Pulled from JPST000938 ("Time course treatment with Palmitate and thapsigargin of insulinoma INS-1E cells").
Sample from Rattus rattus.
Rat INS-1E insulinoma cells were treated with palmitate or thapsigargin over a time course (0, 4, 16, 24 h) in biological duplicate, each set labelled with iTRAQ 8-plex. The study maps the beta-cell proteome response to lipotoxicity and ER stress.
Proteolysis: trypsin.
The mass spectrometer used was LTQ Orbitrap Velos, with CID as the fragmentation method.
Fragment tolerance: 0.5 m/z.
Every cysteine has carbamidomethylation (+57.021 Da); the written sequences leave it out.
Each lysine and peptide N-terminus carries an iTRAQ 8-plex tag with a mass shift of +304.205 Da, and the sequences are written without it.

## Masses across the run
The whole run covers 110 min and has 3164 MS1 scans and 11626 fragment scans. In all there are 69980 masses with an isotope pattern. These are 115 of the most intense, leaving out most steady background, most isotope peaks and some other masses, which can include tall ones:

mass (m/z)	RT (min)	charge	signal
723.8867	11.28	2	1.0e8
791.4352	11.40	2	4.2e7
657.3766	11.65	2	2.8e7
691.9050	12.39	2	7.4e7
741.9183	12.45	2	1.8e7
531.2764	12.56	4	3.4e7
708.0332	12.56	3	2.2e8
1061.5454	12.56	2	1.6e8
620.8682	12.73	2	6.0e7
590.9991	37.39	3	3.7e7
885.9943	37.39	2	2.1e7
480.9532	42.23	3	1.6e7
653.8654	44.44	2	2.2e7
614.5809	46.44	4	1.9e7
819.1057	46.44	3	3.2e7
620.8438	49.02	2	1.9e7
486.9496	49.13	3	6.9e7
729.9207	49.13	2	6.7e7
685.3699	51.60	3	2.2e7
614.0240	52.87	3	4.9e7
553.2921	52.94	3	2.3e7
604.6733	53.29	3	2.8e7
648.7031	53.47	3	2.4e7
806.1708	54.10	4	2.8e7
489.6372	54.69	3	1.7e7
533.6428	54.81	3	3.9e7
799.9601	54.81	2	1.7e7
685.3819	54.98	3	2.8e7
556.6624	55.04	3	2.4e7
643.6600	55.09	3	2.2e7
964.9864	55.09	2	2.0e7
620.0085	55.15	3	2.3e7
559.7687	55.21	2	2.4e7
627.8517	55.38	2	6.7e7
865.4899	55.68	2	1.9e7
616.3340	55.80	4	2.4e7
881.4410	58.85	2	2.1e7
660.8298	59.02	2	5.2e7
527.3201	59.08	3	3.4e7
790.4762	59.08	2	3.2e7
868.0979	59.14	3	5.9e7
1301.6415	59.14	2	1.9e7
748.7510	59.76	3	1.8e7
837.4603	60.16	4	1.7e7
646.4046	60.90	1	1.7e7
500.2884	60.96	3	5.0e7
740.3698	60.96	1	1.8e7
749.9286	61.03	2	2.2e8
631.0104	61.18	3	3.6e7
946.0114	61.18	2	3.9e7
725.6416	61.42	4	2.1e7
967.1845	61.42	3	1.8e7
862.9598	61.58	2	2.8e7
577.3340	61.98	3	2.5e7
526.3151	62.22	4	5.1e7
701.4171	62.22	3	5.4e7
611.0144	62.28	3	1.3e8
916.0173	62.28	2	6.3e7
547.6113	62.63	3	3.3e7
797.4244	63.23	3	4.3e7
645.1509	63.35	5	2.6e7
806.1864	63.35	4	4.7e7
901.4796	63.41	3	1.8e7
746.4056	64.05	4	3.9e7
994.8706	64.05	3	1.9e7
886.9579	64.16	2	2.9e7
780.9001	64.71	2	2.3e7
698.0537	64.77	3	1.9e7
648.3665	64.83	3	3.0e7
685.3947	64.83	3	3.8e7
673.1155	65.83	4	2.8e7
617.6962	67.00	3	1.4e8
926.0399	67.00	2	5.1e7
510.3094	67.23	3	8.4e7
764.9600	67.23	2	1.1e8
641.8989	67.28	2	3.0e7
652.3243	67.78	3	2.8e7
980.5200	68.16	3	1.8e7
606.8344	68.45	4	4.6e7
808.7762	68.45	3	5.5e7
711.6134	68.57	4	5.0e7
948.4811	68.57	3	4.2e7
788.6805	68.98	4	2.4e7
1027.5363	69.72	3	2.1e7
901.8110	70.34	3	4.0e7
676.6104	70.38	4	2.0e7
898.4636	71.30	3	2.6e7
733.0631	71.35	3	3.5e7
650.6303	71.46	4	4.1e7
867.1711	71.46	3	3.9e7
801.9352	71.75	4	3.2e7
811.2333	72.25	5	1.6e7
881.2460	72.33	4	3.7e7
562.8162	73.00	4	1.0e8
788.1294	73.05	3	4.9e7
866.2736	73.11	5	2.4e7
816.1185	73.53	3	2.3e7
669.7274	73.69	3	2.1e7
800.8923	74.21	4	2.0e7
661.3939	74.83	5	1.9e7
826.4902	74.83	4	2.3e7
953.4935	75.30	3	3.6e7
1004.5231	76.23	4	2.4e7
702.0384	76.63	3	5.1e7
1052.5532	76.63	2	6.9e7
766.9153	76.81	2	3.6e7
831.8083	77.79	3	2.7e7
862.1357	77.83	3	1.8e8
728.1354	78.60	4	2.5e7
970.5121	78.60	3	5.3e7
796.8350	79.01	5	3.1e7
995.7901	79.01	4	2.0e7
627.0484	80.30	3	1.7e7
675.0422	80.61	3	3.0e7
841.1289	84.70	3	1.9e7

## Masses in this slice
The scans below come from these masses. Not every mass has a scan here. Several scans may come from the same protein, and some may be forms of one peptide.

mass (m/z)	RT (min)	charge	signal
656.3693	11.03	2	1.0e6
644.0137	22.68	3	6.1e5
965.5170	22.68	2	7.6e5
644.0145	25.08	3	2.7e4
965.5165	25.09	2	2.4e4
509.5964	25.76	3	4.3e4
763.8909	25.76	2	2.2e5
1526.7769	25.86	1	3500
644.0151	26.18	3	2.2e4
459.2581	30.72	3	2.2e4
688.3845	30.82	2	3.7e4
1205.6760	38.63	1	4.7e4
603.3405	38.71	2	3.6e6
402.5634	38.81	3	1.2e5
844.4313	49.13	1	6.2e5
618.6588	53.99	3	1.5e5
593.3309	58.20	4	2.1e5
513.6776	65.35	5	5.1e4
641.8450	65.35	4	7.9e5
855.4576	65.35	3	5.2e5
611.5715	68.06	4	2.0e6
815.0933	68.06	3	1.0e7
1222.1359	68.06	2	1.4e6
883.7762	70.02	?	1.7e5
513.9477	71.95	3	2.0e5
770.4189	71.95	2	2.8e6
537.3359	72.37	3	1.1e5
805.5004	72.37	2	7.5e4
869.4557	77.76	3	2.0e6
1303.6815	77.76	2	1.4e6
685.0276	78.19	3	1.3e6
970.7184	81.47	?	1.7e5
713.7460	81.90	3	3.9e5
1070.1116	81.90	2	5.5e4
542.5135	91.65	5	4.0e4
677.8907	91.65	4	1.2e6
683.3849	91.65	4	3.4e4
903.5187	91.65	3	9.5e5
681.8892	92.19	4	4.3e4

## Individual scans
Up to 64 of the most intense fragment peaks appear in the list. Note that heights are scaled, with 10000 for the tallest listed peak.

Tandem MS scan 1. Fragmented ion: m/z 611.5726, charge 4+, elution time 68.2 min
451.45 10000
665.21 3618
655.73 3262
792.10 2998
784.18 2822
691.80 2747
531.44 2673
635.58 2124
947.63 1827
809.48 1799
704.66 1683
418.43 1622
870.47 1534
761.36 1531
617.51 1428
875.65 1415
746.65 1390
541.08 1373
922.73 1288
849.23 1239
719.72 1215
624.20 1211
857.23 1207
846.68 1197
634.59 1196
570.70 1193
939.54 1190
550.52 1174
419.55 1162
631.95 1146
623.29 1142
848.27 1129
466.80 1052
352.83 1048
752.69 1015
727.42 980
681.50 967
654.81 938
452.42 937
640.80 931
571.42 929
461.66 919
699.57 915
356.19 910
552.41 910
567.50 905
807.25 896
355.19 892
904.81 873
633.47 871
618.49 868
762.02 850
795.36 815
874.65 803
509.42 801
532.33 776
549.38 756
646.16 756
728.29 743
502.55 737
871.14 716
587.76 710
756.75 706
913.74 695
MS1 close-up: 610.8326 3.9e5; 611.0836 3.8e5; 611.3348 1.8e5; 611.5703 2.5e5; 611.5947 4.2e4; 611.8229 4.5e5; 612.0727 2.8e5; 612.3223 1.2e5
Ion assignments: 451.45 [y1], 635.58 [b8^2+], 947.63 [b14^2+], 809.48 [b5], 704.66 [y4], 922.73 [b6], 846.68 [y12^2+], 550.52 [y2], 452.42 [y1 isotope], 509.42 [b2], 756.75 [b10^2+]
Top hit: GFNEGLW[+31.9898]EIENNPGVK
Match confidence: 0.90
Lower-ranked matches: none found

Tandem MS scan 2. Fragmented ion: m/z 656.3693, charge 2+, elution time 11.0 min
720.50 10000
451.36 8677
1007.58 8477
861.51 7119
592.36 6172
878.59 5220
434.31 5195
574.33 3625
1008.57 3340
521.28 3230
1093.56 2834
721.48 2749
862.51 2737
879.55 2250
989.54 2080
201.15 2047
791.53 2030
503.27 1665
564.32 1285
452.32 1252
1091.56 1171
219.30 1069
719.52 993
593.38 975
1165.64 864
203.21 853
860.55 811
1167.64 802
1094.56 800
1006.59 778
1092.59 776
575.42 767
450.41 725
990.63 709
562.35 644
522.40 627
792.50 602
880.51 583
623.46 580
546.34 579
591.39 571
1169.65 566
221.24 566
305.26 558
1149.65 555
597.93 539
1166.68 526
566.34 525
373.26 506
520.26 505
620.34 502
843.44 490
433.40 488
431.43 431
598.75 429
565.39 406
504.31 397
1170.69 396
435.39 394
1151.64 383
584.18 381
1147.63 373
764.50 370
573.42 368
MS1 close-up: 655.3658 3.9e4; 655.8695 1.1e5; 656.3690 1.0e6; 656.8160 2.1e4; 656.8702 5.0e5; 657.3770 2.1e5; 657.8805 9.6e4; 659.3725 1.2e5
Ion assignments: 720.50 [y4], 451.36 [y1], 861.51 [b6], 592.36 [b3], 878.59 [y6], 434.31 [b1], 574.33 [b3-H2O], 521.28 [b2], 721.48 [y4 isotope], 862.51 [b6 isotope], 879.55 [y6 isotope], 791.53 [y5], 503.27 [b2-H2O], 564.32 [a3], 452.32 [y1 isotope], 593.38 [b3 isotope], 860.55 [y6-H2O], 575.42 [b3-H2O isotope], 522.40 [b2 isotope], 792.50 [y5 isotope], 623.46 [y3], 566.34 [y2], 843.44 [b6-H2O], 433.40 [y1-H2O], 435.39 [b1 isotope]
Top hit: ESAPGDK
Match confidence: 0.99
Lower-ranked matches: none found

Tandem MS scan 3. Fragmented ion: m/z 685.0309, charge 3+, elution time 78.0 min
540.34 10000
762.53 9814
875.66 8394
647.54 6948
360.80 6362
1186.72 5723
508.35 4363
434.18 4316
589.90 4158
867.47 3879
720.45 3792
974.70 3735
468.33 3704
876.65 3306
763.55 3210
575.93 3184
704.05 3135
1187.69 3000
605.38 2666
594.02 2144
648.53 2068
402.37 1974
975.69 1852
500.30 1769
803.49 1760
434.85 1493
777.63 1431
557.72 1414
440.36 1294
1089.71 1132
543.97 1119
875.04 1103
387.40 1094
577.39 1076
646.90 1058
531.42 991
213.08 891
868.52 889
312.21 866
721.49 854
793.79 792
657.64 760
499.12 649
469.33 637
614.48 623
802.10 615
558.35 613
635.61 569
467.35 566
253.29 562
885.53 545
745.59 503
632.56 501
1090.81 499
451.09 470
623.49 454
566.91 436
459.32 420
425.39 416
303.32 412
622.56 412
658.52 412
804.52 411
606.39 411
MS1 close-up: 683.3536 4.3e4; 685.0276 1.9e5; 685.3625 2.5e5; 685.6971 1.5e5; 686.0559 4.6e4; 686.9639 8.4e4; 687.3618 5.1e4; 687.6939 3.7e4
Ion assignments: 540.34 [b6^2+], 762.53 [y6], 875.66 [y7], 647.54 [y5], 360.80 [b3^2+], 1186.72 [y10], 434.18 [b4^2+], 589.90 [b7^2+], 867.47 [b4], 720.45 [b3], 974.70 [y8], 468.33 [b1], 876.65 [y7 isotope], 763.55 [y6 isotope], 704.05 [b9^2+], 1187.69 [y10 isotope], 605.38 [b2], 594.02 [y10^2+], 648.53 [y5 isotope], 975.69 [y8 isotope], 500.30 [y4], 777.63 [b10^2+], 440.36 [a1], 1089.71 [y9], 387.40 [y3], 577.39 [a2], 531.42 [b6-H2O^2+], 868.52 [b4 isotope], 721.49 [b3 isotope], 469.33 [b1 isotope], 745.59 [y6-NH3], 1090.81 [y9 isotope], 303.32 [b2^2+], 606.39 [b2 isotope]
Top hit: YHDM[+15.9949]PDVIDFLVLR
Match confidence: 0.99
Lower-ranked matches: none found

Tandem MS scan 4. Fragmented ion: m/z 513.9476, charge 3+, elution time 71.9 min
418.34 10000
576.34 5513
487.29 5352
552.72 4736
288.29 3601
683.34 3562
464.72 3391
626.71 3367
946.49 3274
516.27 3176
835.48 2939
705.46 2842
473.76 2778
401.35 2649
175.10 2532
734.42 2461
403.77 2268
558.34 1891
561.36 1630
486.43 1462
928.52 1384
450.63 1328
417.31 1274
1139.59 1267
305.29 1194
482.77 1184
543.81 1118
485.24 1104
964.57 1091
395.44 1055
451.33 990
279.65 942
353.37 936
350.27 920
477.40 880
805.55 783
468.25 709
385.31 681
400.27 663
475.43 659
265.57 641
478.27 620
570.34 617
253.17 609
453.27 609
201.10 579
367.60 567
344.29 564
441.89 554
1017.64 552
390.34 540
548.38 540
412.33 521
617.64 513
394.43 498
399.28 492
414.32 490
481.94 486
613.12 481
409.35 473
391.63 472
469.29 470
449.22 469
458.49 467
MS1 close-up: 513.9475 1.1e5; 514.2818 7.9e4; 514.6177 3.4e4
Ion assignments: 418.34 [b1 or y6^2+], 576.34 [b3], 487.29 [b2-H2O], 288.29 [y2], 683.34 [b9^2+], 626.71 [b8^2+], 516.27 [y4], 835.48 [y6], 705.46 [b4], 473.76 [y7-H2O^2+], 401.35 [y3], 175.10 [y1], 734.42 [y5], 403.77 [b5^2+], 558.34 [b3-H2O], 561.36 [b7-H2O^2+], 1139.59 [b7], 482.77 [y7^2+], 964.57 [y7], 353.37 [b4^2+], 477.40 [a2], 570.34 [b7^2+], 201.10 [y3^2+], 390.34 [a1], 548.38 [a3], 409.35 [y6-H2O^2+]
Top hit: LSAETW[+31.9898]DLLR
Match confidence: 0.90
Lower-ranked matches: none found

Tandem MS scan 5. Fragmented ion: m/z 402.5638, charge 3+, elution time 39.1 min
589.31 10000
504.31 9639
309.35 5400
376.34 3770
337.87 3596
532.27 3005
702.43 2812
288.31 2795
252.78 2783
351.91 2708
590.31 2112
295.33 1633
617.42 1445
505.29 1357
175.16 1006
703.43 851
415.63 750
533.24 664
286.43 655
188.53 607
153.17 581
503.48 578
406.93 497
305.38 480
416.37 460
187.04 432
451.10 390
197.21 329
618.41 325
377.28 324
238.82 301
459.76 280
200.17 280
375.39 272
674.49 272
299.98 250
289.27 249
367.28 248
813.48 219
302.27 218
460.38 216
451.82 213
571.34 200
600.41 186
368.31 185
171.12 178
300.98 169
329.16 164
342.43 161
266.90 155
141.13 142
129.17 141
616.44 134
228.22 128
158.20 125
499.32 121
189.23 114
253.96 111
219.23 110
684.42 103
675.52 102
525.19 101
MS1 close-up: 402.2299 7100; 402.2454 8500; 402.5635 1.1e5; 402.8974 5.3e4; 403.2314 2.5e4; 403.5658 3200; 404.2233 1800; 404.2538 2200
Ion assignments: 589.31 [y5], 504.31 [b2], 309.35 [b3^2+], 376.34 [b1], 337.87 [b4^2+], 532.27 [y4], 702.43 [y6], 288.31 [y2], 252.78 [b2^2+], 351.91 [y6^2+], 590.31 [y5 isotope], 295.33 [y5^2+], 617.42 [b3], 505.29 [b2 isotope], 175.16 [y1], 703.43 [y6 isotope], 533.24 [y4 isotope], 618.41 [b3 isotope], 377.28 [b1 isotope], 459.76 [b6^2+], 674.49 [b4], 813.48 [y7-NH3], 571.34 [y5-H2O], 675.52 [b4 isotope]
Top hit: AQLGEDIR
Match confidence: 0.99
Lower-ranked matches: none found

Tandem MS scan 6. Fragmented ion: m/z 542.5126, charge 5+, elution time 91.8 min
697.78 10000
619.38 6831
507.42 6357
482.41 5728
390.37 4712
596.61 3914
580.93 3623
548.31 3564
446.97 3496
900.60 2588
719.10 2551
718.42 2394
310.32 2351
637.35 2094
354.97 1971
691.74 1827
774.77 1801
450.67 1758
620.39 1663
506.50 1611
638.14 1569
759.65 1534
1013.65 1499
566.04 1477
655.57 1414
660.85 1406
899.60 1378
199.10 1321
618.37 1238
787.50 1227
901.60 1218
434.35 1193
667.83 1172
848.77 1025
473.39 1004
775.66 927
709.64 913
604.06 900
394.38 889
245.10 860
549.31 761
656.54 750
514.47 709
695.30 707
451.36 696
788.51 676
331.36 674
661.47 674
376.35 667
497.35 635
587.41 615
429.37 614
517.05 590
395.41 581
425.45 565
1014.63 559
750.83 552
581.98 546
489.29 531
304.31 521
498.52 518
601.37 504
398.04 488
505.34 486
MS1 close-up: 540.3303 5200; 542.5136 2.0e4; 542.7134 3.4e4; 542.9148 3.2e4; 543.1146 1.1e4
Ion assignments: 697.78 [y16^3+], 619.38 [b3], 507.42 [b7^2+], 482.41 [y6^2+], 390.37 [y4^2+], 596.61 [y8^2+], 580.93 [b8^2+], 548.31 [b2], 446.97 [y5^2+], 900.60 [b6], 718.42 [y10^2+], 637.35 [b9^2+], 354.97 [y3^2+], 620.39 [b3 isotope], 759.65 [b11^2+], 1013.65 [b7], 660.85 [y9^2+], 787.50 [b5], 901.60 [b6 isotope], 434.35 [b1], 848.77 [y12^2+], 709.64 [y10-H2O^2+], 604.06 [y13^3+], 549.31 [b2 isotope], 788.51 [b5 isotope], 1014.63 [b7 isotope], 304.31 [y2^2+], 601.37 [b3-H2O]
Top hit: ENAPAIIFIDEIDAIATKR
Match confidence: 0.99
Lower-ranked matches: none found

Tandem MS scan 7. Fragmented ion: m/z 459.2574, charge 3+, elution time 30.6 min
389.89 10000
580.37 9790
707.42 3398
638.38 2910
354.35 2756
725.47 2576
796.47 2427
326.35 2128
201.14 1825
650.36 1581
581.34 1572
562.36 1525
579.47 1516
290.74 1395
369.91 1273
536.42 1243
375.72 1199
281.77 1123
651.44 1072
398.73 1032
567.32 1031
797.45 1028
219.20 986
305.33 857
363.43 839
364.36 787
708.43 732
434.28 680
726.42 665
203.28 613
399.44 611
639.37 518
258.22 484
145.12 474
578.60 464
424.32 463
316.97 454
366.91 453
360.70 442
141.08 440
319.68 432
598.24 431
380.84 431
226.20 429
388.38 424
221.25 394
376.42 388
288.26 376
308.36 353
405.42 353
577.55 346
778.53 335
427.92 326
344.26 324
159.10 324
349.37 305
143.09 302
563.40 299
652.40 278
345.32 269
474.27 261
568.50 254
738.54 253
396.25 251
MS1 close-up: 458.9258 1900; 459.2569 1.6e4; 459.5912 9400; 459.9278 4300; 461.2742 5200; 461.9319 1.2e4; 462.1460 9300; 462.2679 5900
Ion assignments: 389.89 [b5-H2O^2+], 580.37 [y2], 707.42 [b4-H2O], 638.38 [b3], 354.35 [b4-H2O^2+], 725.47 [b4], 796.47 [b5], 326.35 [y3^2+], 581.34 [y2 isotope], 562.36 [y2-H2O], 290.74 [y2^2+], 369.91 [y4^2+], 651.44 [y3], 398.73 [b5^2+], 567.32 [b2], 797.45 [b5 isotope], 363.43 [b4^2+], 708.43 [b4-H2O isotope], 434.28 [y1-NH3], 726.42 [b4 isotope], 639.37 [b3 isotope], 424.32 [a1], 405.42 [y5^2+], 652.40 [y3 isotope], 568.50 [b2 isotope], 738.54 [y4]
Top hit: FDASAEK
Match confidence: 0.98
Lower-ranked matches: none found

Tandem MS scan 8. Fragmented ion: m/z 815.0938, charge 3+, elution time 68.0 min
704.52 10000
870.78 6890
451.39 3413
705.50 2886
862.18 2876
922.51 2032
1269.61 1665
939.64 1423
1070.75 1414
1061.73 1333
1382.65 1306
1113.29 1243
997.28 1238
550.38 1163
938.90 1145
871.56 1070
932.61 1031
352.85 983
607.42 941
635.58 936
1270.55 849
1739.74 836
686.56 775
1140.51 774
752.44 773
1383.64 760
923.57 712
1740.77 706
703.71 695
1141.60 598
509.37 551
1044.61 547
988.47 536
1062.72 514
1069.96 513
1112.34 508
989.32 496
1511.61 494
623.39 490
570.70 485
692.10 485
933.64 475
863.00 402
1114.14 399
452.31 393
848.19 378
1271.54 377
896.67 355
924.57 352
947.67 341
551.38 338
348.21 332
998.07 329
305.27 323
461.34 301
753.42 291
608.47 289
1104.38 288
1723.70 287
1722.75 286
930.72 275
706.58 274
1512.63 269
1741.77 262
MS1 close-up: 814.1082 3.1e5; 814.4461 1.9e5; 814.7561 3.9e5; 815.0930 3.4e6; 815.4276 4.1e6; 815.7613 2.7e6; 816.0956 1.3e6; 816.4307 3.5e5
The same neutral mass as scan 1, at another charge and at about the same time. The peaks in common include that scan's b2, b6, b8^2+, b14^2+, y1, y2 and y4.
Ion assignments: 704.52 [y4], 870.78 [b12^2+], 451.39 [y1], 705.50 [y4 isotope], 922.51 [b6], 1269.61 [b8], 1061.73 [y7], 1382.65 [b9], 997.28 [b15^2+], 550.38 [y2], 938.90 [b14-H2O^2+ or b14-NH3^2+], 932.61 [y6], 352.85 [y4^2+], 607.42 [y3], 635.58 [b8^2+], 1270.55 [b8 isotope], 1739.74 [b12], 686.56 [y4-H2O], 1140.51 [b7], 752.44 [b4], 1383.64 [b9 isotope], 923.57 [b6 isotope], 1740.77 [b12 isotope], 1141.60 [b7 isotope], 509.37 [b2], 1044.61 [y7-NH3], 1062.72 [y7 isotope], 1511.61 [b10], 623.39 [b3], 692.10 [b9^2+], 933.64 [y6 isotope], 452.31 [y1 isotope], 947.67 [b14^2+], 551.38 [y2 isotope], 753.42 [b4 isotope], 608.47 [y3 isotope], 1512.63 [b10 isotope]
Top hit: GFNEGLW[+31.9898]EIENNPGVK
Match confidence: 0.90
Lower-ranked matches: none found

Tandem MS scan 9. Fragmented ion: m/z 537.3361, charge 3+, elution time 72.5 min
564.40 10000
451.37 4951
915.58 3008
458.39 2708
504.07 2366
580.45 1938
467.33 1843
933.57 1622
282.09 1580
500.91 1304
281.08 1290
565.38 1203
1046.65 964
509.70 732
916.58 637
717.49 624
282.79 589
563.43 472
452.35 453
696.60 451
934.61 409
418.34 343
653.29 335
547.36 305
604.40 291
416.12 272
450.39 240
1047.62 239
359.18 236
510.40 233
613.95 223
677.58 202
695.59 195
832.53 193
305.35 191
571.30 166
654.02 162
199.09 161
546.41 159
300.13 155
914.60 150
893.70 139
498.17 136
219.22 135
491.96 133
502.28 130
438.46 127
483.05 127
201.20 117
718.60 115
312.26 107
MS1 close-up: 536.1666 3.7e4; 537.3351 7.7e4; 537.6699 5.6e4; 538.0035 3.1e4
Ion assignments: 564.40 [y2], 451.37 [y1], 915.58 [b6-H2O], 458.39 [b6-H2O^2+], 504.07 [y6^2+], 580.45 [b8^2+], 467.33 [b6^2+], 933.57 [b6], 565.38 [y2 isotope], 1046.65 [b7], 916.58 [b6-H2O isotope], 717.49 [b4], 282.79 [y2^2+], 452.35 [y1 isotope], 934.61 [b6 isotope], 418.34 [b1], 547.36 [b2], 604.40 [b3], 1047.62 [b7 isotope], 359.18 [b4^2+], 677.58 [y3], 832.53 [b5], 718.60 [b4 isotope]
Top hit: LEGIDTILK
Match confidence: 0.99
Lower-ranked matches: none found

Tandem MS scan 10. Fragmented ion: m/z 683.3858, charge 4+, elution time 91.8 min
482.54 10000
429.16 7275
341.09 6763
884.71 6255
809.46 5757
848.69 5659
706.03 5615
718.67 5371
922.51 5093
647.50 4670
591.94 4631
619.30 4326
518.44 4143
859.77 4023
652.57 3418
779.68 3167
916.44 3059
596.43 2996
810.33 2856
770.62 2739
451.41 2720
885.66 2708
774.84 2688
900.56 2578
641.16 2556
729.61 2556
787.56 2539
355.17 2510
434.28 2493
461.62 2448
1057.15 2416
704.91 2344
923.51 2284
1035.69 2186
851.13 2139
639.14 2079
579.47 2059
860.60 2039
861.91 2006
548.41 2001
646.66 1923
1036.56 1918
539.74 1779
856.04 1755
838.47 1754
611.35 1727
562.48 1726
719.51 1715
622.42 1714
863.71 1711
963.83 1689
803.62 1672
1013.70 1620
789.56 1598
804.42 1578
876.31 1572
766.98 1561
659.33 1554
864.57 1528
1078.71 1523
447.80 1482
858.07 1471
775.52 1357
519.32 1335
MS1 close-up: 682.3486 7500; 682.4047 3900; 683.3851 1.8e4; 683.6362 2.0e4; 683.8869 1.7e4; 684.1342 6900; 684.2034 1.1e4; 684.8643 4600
Ion assignments: no assignments
Top hit: no confident match

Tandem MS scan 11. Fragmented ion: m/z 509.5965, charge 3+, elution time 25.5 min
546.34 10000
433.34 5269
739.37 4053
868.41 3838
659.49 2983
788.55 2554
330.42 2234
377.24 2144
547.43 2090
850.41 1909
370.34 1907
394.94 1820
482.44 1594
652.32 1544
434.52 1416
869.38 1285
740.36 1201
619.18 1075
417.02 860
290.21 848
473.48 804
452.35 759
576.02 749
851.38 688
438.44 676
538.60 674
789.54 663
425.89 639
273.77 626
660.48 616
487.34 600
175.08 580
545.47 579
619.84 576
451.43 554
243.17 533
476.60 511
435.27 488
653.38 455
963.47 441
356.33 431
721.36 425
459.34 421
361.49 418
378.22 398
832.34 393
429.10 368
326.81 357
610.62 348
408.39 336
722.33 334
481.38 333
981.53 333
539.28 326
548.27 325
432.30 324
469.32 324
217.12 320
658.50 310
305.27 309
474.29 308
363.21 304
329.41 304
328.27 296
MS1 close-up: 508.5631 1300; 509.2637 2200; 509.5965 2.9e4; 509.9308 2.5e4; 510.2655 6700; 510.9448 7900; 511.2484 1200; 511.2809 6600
Ion assignments: 546.34 [b2], 433.34 [b1], 739.37 [y6], 868.41 [y7], 659.49 [b3], 788.55 [b4], 330.42 [b3^2+], 377.24 [y3], 547.43 [b2 isotope], 850.41 [y7-H2O], 370.34 [y6^2+], 394.94 [b4^2+], 482.44 [y8-H2O^2+], 652.32 [y5], 434.52 [b1 isotope], 869.38 [y7 isotope], 740.36 [y6 isotope], 619.18 [b8^2+], 290.21 [y2], 438.44 [b5^2+], 789.54 [b4 isotope], 660.48 [b3 isotope], 487.34 [y4-H2O], 175.08 [y1], 653.38 [y5 isotope], 963.47 [y8-H2O], 721.36 [y6-H2O], 378.22 [y3 isotope], 326.81 [y5^2+], 981.53 [y8]
Top hit: QILESM[+15.9949]QSDR
Match confidence: 0.99
Lower-ranked matches: none found

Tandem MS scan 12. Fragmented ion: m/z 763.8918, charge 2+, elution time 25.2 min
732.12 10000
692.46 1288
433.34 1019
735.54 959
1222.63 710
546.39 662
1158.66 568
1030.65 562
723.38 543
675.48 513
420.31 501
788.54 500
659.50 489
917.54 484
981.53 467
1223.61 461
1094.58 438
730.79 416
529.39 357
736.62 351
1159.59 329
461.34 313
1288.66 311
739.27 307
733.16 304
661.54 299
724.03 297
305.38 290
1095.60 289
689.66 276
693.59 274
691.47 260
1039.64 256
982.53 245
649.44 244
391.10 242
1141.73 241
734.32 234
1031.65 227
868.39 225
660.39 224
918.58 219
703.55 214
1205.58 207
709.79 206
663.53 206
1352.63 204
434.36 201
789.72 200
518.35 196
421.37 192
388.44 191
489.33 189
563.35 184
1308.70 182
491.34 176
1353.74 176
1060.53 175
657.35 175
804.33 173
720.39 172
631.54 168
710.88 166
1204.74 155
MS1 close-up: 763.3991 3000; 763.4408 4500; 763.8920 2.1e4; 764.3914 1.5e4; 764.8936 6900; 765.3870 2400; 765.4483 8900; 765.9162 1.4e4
Same neutral mass as scan 11, at another charge and at about the same time. Shared peaks include scan 11's b1, b2, b3, b4, y6, y7 and y8.
Ion assignments: 433.34 [b1], 546.39 [b2], 788.54 [b4], 659.50 [b3], 981.53 [y8], 1094.58 [y9], 529.39 [b2-NH3], 739.27 [y6], 1095.60 [y9 isotope], 982.53 [y8 isotope], 868.39 [y7], 660.39 [b3 isotope], 1352.63 [b9], 434.36 [b1 isotope], 789.72 [b4 isotope], 1353.74 [b9 isotope], 631.54 [a3]
Top hit: QILESM[+15.9949]QSDR
Match confidence: 0.90
Lower-ranked matches: none found

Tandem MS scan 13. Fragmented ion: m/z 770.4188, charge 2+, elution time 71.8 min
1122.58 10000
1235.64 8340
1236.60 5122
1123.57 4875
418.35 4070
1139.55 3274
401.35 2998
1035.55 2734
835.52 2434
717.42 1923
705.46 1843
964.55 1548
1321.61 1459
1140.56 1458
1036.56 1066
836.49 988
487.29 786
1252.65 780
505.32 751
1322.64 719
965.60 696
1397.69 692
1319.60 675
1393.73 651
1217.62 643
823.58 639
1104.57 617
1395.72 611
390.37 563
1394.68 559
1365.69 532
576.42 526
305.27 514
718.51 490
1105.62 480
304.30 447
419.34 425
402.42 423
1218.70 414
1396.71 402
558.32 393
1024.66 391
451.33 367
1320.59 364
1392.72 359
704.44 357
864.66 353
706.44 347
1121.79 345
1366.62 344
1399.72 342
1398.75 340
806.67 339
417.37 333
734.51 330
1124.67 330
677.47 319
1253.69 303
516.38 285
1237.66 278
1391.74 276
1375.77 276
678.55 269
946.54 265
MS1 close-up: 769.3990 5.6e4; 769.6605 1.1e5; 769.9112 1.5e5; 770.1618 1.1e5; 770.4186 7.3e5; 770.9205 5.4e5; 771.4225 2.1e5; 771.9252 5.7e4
Same neutral mass as scan 4, in a different charge state and at about the same time. Recurring here: scan 4's b3, b4, b7, y3, y4, y5, y6 and y7.
Ion assignments: 1122.58 [y9], 1123.57 [y9 isotope], 418.35 [b1], 1139.55 [b7], 401.35 [y3], 1035.55 [y8], 835.52 [y6], 717.42 [y5-NH3], 705.46 [b4], 964.55 [y7], 1140.56 [b7 isotope], 1036.56 [y8 isotope], 836.49 [y6 isotope], 487.29 [b2-H2O], 1252.65 [b8], 505.32 [b2], 965.60 [y7 isotope], 1104.57 [y9-H2O], 390.37 [a1], 1365.69 [b9], 576.42 [b3], 718.51 [y5-NH3 isotope], 419.34 [b1 isotope], 402.42 [y3 isotope], 558.32 [b3-H2O], 1024.66 [b6], 706.44 [b4 isotope], 1366.62 [b9 isotope], 734.51 [y5], 677.47 [a4], 1253.69 [b8 isotope], 516.38 [y4], 946.54 [y7-H2O]
Top hit: LSAETW[+31.9898]DLLR
Match confidence: 0.90
Lower-ranked matches: none found

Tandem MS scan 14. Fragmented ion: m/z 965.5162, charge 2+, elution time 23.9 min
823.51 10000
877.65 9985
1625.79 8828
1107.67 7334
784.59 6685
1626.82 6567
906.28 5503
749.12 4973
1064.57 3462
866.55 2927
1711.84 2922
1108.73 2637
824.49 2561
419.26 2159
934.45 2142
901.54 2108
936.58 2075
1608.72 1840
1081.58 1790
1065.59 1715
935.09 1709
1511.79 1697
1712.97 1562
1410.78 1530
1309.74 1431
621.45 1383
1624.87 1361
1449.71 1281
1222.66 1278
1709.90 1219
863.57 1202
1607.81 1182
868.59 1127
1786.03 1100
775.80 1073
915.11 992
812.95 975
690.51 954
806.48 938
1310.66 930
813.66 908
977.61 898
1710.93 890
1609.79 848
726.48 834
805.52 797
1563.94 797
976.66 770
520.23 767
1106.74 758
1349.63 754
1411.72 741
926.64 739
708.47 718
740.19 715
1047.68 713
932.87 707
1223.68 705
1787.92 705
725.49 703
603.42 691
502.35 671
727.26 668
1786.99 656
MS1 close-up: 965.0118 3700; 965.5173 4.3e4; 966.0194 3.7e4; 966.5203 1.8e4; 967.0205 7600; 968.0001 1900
Ion assignments: 823.51 [b5], 877.65 [b11^2+], 1107.67 [y8], 784.59 [b9^2+], 906.28 [b12^2+], 749.12 [b8^2+], 1064.57 [b7], 866.55 [y6], 1108.73 [y8 isotope], 824.49 [b5 isotope], 419.26 [b1], 936.58 [b6], 1065.59 [b7 isotope], 1511.79 [y12], 1410.78 [y11], 1309.74 [y10], 621.45 [b3], 1624.87 [b10], 1222.66 [y9], 812.95 [b10^2+], 690.51 [b4-H2O], 806.48 [b5-NH3], 1310.66 [y10 isotope], 977.61 [y7-NH3], 805.52 [b5-H2O], 976.66 [y7-H2O], 520.23 [b2], 1411.72 [y11 isotope], 708.47 [b4], 1047.68 [b7-NH3], 1223.68 [y9 isotope], 603.42 [b3-H2O], 502.35 [b2-H2O]
Top hit: NTTSDLQKAGEGT
Match confidence: 0.99
Lower-ranked matches: none found

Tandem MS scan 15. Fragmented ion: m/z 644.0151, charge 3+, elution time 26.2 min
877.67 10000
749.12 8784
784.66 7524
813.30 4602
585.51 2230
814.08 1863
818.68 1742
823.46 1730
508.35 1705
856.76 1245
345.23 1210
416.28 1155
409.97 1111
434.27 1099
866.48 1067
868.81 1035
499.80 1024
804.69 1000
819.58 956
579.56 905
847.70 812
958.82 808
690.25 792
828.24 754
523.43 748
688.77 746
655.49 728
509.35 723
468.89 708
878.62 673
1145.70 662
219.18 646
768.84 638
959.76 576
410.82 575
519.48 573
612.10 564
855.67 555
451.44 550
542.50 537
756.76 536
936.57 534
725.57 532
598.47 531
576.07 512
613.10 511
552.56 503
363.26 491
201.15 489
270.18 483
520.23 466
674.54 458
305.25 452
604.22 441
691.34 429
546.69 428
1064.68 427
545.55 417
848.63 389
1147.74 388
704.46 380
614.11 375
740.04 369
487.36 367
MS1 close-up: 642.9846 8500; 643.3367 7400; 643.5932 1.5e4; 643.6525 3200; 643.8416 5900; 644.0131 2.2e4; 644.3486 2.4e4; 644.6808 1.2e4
Same neutral mass as scan 14, at another charge, but 2 min later. The peaks in common include scan 14's b5, b6, b7, b8^2+, b9^2+, b10^2+, b11^2+ and y6.
Ion assignments: 877.67 [b11^2+], 749.12 [b8^2+], 784.66 [b9^2+], 813.30 [b10^2+], 823.46 [b5], 345.23 [y4-H2O], 416.28 [y5-H2O], 434.27 [y5], 866.48 [y6], 655.49 [y10^2+], 468.89 [b6^2+], 612.10 [y9^2+], 936.57 [b6], 363.26 [y4], 1064.68 [b7]
Top hit: NTTSDLQKAGEGT
Match confidence: 0.99
Lower-ranked matches: none found

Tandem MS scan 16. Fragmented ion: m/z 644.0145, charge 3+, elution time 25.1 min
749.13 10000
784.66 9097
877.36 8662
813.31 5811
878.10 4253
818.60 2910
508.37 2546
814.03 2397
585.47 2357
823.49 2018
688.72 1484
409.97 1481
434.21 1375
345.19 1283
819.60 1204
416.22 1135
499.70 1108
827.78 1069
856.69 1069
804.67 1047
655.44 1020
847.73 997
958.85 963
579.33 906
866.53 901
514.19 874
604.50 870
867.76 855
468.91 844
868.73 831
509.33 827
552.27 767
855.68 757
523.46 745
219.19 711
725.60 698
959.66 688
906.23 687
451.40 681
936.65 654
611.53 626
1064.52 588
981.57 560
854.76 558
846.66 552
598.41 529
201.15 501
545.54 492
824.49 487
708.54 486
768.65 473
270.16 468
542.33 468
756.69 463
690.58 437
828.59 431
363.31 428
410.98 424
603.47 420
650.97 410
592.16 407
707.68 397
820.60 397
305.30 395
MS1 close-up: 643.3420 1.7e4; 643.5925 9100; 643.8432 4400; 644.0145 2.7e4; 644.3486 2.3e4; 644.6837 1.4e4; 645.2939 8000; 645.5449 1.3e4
The same precursor as scan 15. The peaks in common include scan 15's b8^2+, b9^2+, b10^2+, b11^2+, y4, y5, y6 and y10^2+.
Ion assignments: 749.13 [b8^2+], 784.66 [b9^2+], 877.36 [b11^2+], 813.31 [b10^2+], 823.49 [b5], 434.21 [y5], 345.19 [y4-H2O], 416.22 [y5-H2O], 655.44 [y10^2+], 866.53 [y6], 468.91 [b6^2+], 906.23 [b12^2+], 936.65 [b6], 1064.52 [b7], 824.49 [b5 isotope], 708.54 [b4], 756.69 [y12^2+], 363.31 [y4]
Top hit: NTTSDLQKAGEGT
Match confidence: 0.99
Lower-ranked matches: none found

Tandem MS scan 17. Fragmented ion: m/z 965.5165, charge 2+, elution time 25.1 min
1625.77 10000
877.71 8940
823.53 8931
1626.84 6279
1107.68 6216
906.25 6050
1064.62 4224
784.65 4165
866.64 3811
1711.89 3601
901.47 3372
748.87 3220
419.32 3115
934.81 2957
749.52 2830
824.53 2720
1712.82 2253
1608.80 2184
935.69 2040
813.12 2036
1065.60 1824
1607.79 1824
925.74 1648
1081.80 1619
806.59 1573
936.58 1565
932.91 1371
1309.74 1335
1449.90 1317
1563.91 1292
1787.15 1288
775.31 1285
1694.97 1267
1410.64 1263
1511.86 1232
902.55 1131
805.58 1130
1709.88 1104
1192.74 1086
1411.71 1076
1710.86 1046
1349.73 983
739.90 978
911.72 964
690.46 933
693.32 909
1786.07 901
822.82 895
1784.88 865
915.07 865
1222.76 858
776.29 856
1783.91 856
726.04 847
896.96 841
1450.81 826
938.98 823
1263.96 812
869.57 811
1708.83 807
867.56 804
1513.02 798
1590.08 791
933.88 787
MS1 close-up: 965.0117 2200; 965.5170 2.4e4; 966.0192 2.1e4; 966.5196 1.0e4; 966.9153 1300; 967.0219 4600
Same precursor as scan 14. Shared peaks include that scan's b10^2+, b11^2+, b12^2+, y6, y8, y9, y10 and y12.
Ion assignments: 877.71 [b11^2+], 823.53 [b5], 1107.68 [y8], 906.25 [b12^2+], 1064.62 [b7], 784.65 [b9^2+], 866.64 [y6], 748.87 [b8^2+], 419.32 [b1], 824.53 [b5 isotope], 813.12 [b10^2+], 1065.60 [b7 isotope], 806.59 [b5-NH3], 936.58 [b6], 1309.74 [y10], 1511.86 [y12], 805.58 [b5-H2O], 690.46 [b4-H2O], 1222.76 [y9], 867.56 [y6 isotope], 1513.02 [y12 isotope]
Top hit: NTTSDLQKAGEGT
Match confidence: 0.99
Lower-ranked matches: none found

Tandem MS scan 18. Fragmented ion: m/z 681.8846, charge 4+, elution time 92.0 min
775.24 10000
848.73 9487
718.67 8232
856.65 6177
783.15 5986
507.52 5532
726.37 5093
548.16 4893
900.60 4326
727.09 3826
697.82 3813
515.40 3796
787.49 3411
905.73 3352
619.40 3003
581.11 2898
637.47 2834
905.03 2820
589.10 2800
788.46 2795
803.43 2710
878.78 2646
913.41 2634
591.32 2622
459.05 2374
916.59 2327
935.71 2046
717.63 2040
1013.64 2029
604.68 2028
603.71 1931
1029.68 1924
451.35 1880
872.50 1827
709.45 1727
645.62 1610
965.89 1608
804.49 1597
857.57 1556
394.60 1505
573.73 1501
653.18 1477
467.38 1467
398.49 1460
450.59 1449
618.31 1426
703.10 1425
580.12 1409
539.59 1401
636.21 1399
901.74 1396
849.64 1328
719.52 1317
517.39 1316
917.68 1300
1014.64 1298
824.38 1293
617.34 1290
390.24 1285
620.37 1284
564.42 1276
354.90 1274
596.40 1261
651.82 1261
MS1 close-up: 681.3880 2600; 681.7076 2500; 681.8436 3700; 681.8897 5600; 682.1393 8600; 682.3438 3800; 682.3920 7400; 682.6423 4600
Ion assignments: no assignments
Top hit: no peptide assigned

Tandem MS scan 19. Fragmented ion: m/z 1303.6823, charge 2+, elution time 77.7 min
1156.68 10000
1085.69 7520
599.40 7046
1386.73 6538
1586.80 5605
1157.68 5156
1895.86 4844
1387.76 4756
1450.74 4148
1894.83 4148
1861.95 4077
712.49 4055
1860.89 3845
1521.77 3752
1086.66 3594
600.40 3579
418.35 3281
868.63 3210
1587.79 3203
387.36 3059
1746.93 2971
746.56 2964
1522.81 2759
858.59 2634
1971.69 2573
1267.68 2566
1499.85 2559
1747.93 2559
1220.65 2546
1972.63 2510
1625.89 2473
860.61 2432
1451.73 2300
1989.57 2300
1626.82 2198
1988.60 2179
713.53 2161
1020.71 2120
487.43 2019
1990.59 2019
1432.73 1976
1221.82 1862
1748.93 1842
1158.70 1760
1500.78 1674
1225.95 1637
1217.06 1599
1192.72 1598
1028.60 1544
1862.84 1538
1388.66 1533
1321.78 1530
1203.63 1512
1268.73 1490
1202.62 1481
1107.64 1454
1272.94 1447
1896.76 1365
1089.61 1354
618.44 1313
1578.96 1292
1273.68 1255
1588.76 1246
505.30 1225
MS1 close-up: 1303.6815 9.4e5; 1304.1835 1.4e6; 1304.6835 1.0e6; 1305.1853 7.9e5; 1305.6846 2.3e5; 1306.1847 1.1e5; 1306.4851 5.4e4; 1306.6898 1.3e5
Ion assignments: 1156.68 [y11], 1085.69 [y10], 599.40 [y5], 1386.73 [y13], 1586.80 [y15], 1157.68 [y11 isotope], 1387.76 [y13 isotope], 1450.74 [b10], 1861.95 [y17 isotope], 712.49 [y6], 1860.89 [y17], 1521.77 [b11], 1086.66 [y10 isotope], 600.40 [y5 isotope], 418.35 [b1], 868.63 [y8], 1587.79 [y15 isotope], 387.36 [y3], 1746.93 [y16], 746.56 [b4], 1522.81 [b11 isotope], 1267.68 [y12-H2O], 1499.85 [y14], 1747.93 [y16 isotope], 1220.65 [b8], 860.61 [b5], 1451.73 [b10 isotope], 713.53 [y6 isotope], 1020.71 [b6], 487.43 [b2-H2O], 1432.73 [b10-H2O], 1221.82 [b8 isotope], 1500.78 [y14 isotope], 1192.72 [a8], 1028.60 [y9], 1321.78 [b9], 1203.63 [b8-NH3], 1202.62 [b8-H2O], 1107.64 [b7], 1089.61 [b7-H2O], 618.44 [b3], 1578.96 [b12], 505.30 [b2]
Top hit: LSLQNCSLTEAGCGVLPDVLR
Match confidence: 0.99
Lower-ranked matches: none found

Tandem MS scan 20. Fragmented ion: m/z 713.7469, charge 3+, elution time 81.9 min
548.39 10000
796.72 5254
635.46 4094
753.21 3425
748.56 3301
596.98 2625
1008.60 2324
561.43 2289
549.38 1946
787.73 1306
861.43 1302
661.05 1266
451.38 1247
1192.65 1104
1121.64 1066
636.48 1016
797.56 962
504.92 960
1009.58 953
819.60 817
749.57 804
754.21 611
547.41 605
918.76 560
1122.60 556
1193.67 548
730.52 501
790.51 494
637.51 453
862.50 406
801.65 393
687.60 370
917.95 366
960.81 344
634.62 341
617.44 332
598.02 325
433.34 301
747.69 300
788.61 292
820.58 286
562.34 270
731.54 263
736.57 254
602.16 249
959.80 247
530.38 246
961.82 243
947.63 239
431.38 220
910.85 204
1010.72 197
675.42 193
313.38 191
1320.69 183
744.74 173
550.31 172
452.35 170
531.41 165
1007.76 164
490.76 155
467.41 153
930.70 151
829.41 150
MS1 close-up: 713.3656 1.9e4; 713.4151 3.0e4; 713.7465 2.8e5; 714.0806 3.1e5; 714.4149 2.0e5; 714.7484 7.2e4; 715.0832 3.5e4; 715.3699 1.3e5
Ion assignments: 548.39 [y2], 796.72 [b12^2+], 635.46 [y3], 753.21 [b11^2+], 748.56 [y4], 596.98 [b8^2+], 1008.60 [b6], 561.43 [b7^2+], 549.38 [y2 isotope], 787.73 [b12-H2O^2+], 861.43 [b5], 661.05 [b9^2+], 451.38 [y1], 1192.65 [b8], 1121.64 [b7], 636.48 [y3 isotope], 504.92 [b6^2+], 1009.58 [b6 isotope], 819.60 [y5], 749.57 [y4 isotope], 1122.60 [b7 isotope], 1193.67 [b8 isotope], 730.52 [y4-H2O], 790.51 [b4], 862.50 [b5 isotope], 801.65 [y5-H2O], 687.60 [b10-H2O^2+], 617.44 [y3-H2O], 820.58 [y5 isotope], 530.38 [y2-H2O], 947.63 [y6], 675.42 [b3], 1320.69 [b9], 452.35 [y1 isotope]
Top hit: QELDAFLAQALSPK
Match confidence: 0.99
Lower-ranked matches: none found

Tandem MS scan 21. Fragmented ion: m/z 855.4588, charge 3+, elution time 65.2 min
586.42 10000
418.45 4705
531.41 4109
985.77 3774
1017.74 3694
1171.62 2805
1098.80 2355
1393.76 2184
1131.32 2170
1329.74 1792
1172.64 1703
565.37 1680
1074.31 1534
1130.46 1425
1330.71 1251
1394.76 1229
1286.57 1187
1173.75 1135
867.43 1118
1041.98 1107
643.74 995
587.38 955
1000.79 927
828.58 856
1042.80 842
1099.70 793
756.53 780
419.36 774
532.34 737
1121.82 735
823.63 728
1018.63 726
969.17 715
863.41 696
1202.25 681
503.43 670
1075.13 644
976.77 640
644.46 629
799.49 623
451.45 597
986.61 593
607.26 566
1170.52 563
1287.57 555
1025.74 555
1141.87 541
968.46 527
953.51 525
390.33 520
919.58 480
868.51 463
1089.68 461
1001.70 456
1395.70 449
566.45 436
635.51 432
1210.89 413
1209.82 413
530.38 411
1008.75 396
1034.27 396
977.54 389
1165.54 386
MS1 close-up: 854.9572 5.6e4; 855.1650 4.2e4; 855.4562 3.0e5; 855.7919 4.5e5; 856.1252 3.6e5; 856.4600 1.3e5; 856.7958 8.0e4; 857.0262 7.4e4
Ion assignments: 586.42 [y7^2+], 418.45 [b1], 531.41 [b2], 1017.74 [y14^2+], 1171.62 [y7], 1393.76 [b9], 1172.64 [y7 isotope], 565.37 [y2], 1074.31 [y15^2+], 1394.76 [b9 isotope], 1286.57 [y8], 643.74 [y8^2+], 1000.79 [b14^2+], 756.53 [b4], 419.36 [b1 isotope], 532.34 [b2 isotope], 969.17 [y13^2+], 503.43 [a2], 451.45 [y1], 1287.57 [y8 isotope], 390.33 [a1], 566.45 [y2 isotope], 1165.54 [b7]
Top hit: LLPQVM[+15.9949]YLDGYDRDNK
Match confidence: 0.99
Lower-ranked matches: none found

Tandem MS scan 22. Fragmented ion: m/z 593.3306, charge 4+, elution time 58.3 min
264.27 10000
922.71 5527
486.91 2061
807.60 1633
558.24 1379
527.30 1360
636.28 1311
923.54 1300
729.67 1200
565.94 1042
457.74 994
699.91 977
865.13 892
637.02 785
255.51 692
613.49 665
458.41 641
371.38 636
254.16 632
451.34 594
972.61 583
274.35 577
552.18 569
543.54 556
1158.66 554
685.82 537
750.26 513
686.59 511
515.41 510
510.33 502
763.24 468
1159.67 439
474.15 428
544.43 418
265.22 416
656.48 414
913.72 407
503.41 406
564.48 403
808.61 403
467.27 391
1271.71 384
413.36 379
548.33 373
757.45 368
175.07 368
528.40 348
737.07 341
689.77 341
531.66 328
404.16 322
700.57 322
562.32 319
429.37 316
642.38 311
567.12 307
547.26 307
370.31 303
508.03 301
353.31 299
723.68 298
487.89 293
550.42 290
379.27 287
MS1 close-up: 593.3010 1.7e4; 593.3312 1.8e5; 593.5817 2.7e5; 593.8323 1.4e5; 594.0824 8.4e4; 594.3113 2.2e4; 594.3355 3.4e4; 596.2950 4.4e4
Ion assignments: 264.27 [y4^2+], 922.71 [b14^2+], 486.91 [b6^2+], 807.60 [b12^2+], 527.30 [y4], 636.28 [b9^2+], 699.91 [y12^2+ or b16^3+], 865.13 [b13^2+], 972.61 [b6], 274.35 [y2], 1158.66 [b8], 510.33 [y4-NH3], 1159.67 [b8 isotope], 1271.71 [b9], 175.07 [y1], 528.40 [y4 isotope], 404.16 [b1], 642.38 [y5], 550.42 [y9^2+]
Top hit: VRILAN[+0.9840]GEIVQDDDPRVR
Match confidence: 0.98
Lower-ranked matches: none found

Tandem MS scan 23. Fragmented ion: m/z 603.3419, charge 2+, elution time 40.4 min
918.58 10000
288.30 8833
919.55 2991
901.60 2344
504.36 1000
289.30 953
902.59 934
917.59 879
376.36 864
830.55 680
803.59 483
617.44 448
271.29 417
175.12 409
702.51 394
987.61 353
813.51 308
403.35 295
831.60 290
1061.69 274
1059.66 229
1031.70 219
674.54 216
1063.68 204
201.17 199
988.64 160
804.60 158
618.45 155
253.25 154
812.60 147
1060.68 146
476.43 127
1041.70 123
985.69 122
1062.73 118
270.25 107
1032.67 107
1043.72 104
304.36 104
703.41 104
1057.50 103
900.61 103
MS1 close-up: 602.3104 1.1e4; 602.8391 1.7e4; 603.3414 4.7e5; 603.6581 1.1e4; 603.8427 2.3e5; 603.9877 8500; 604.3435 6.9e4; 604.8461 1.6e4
The same neutral mass as scan 5, at another charge. Recurring here: scan 5's b1, b2, b3, b4, y1, y2 and y6.
Ion assignments: 918.58 [b6], 288.30 [y2], 919.55 [b6 isotope], 901.60 [b6-NH3], 504.36 [b2], 902.59 [b6-NH3 isotope], 376.36 [b1], 830.55 [y7], 803.59 [b5], 617.44 [b3], 271.29 [y2-NH3], 175.12 [y1], 702.51 [y6], 813.51 [y7-NH3], 403.35 [y3], 831.60 [y7 isotope], 1031.70 [b7], 674.54 [b4], 804.60 [b5 isotope], 618.45 [b3 isotope], 476.43 [a2], 1032.67 [b7 isotope], 703.41 [y6 isotope], 900.61 [b6-H2O]
Top hit: AQLGEDIR
Match confidence: 0.99
Lower-ranked matches: none found

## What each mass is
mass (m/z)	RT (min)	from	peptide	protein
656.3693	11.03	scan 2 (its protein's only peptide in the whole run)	ESAPGDK	Wac (rests on one peptide)
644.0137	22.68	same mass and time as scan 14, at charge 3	NTTSDLQKAGEGT	Hdgfl3
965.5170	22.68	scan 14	NTTSDLQKAGEGT	Hdgfl3
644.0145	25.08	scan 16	NTTSDLQKAGEGT	Hdgfl3
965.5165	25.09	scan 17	NTTSDLQKAGEGT	Hdgfl3
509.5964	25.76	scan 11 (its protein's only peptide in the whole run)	QILESM[+15.9949]QSDR	Golga2 (rests on one peptide)
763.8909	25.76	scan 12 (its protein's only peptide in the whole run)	QILESM[+15.9949]QSDR	Golga2 (rests on one peptide)
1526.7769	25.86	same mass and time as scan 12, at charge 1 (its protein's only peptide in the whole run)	QILESM[+15.9949]QSDR	Golga2 (rests on one peptide)
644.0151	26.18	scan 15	NTTSDLQKAGEGT	Hdgfl3
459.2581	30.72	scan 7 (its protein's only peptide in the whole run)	FDASAEK	Mki67 (rests on one peptide)
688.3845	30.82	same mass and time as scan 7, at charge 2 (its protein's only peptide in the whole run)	FDASAEK	Mki67 (rests on one peptide)
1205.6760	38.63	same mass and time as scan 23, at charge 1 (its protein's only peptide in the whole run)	AQLGEDIR	Tfg (rests on one peptide)
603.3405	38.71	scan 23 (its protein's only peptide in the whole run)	AQLGEDIR	Tfg (rests on one peptide)
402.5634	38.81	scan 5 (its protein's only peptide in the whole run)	AQLGEDIR	Tfg (rests on one peptide)
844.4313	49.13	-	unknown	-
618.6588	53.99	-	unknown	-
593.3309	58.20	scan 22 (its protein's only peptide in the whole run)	VRILAN[+0.9840]GEIVQDDDPRVR	Fam241b (rests on one peptide)
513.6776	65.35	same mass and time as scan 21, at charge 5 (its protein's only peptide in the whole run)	LLPQVM[+15.9949]YLDGYDRDNK	Anp32a (rests on one peptide)
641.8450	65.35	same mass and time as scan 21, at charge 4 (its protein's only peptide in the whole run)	LLPQVM[+15.9949]YLDGYDRDNK	Anp32a (rests on one peptide)
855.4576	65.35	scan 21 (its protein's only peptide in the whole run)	LLPQVM[+15.9949]YLDGYDRDNK	Anp32a (rests on one peptide)
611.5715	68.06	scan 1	GFNEGLW[+31.9898]EIENNPGVK	Hdgfl3
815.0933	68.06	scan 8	GFNEGLW[+31.9898]EIENNPGVK	Hdgfl3
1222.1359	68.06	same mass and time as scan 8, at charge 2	GFNEGLW[+31.9898]EIENNPGVK	Hdgfl3
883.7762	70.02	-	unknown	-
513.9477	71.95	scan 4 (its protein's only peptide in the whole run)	LSAETW[+31.9898]DLLR	Gpsm1 (rests on one peptide)
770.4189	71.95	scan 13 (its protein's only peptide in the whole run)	LSAETW[+31.9898]DLLR	Gpsm1 (rests on one peptide)
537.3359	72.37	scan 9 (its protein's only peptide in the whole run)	LEGIDTILK	Herc2 (rests on one peptide)
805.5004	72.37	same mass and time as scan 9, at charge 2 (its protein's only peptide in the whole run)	LEGIDTILK	Herc2 (rests on one peptide)
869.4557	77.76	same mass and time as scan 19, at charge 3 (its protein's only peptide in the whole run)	LSLQNCSLTEAGCGVLPDVLR	Rnh1 (rests on one peptide)
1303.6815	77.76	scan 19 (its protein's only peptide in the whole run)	LSLQNCSLTEAGCGVLPDVLR	Rnh1 (rests on one peptide)
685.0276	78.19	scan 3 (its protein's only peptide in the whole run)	YHDM[+15.9949]PDVIDFLVLR	Brwd1 (rests on one peptide)
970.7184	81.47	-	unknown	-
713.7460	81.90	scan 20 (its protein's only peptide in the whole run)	QELDAFLAQALSPK	Fam120a (rests on one peptide)
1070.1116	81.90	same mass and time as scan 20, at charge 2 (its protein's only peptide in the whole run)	QELDAFLAQALSPK	Fam120a (rests on one peptide)
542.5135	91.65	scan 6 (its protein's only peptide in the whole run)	ENAPAIIFIDEIDAIATKR	Psmc4 (rests on one peptide)
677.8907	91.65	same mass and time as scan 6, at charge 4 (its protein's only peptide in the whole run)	ENAPAIIFIDEIDAIATKR	Psmc4 (rests on one peptide)
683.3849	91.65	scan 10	unknown	-
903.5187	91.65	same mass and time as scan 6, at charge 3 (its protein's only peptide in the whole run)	ENAPAIIFIDEIDAIATKR	Psmc4 (rests on one peptide)
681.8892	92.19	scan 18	unknown	-

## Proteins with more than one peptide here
- Scans 1, 8, 14, 15, 16 and 17: 2 peptides of Hepatoma-derived growth factor-related protein 3 (Hdgfl3, Q923W4, Rattus norvegicus). These scans cover residues 80-95 and 190-202 of its 202 residues.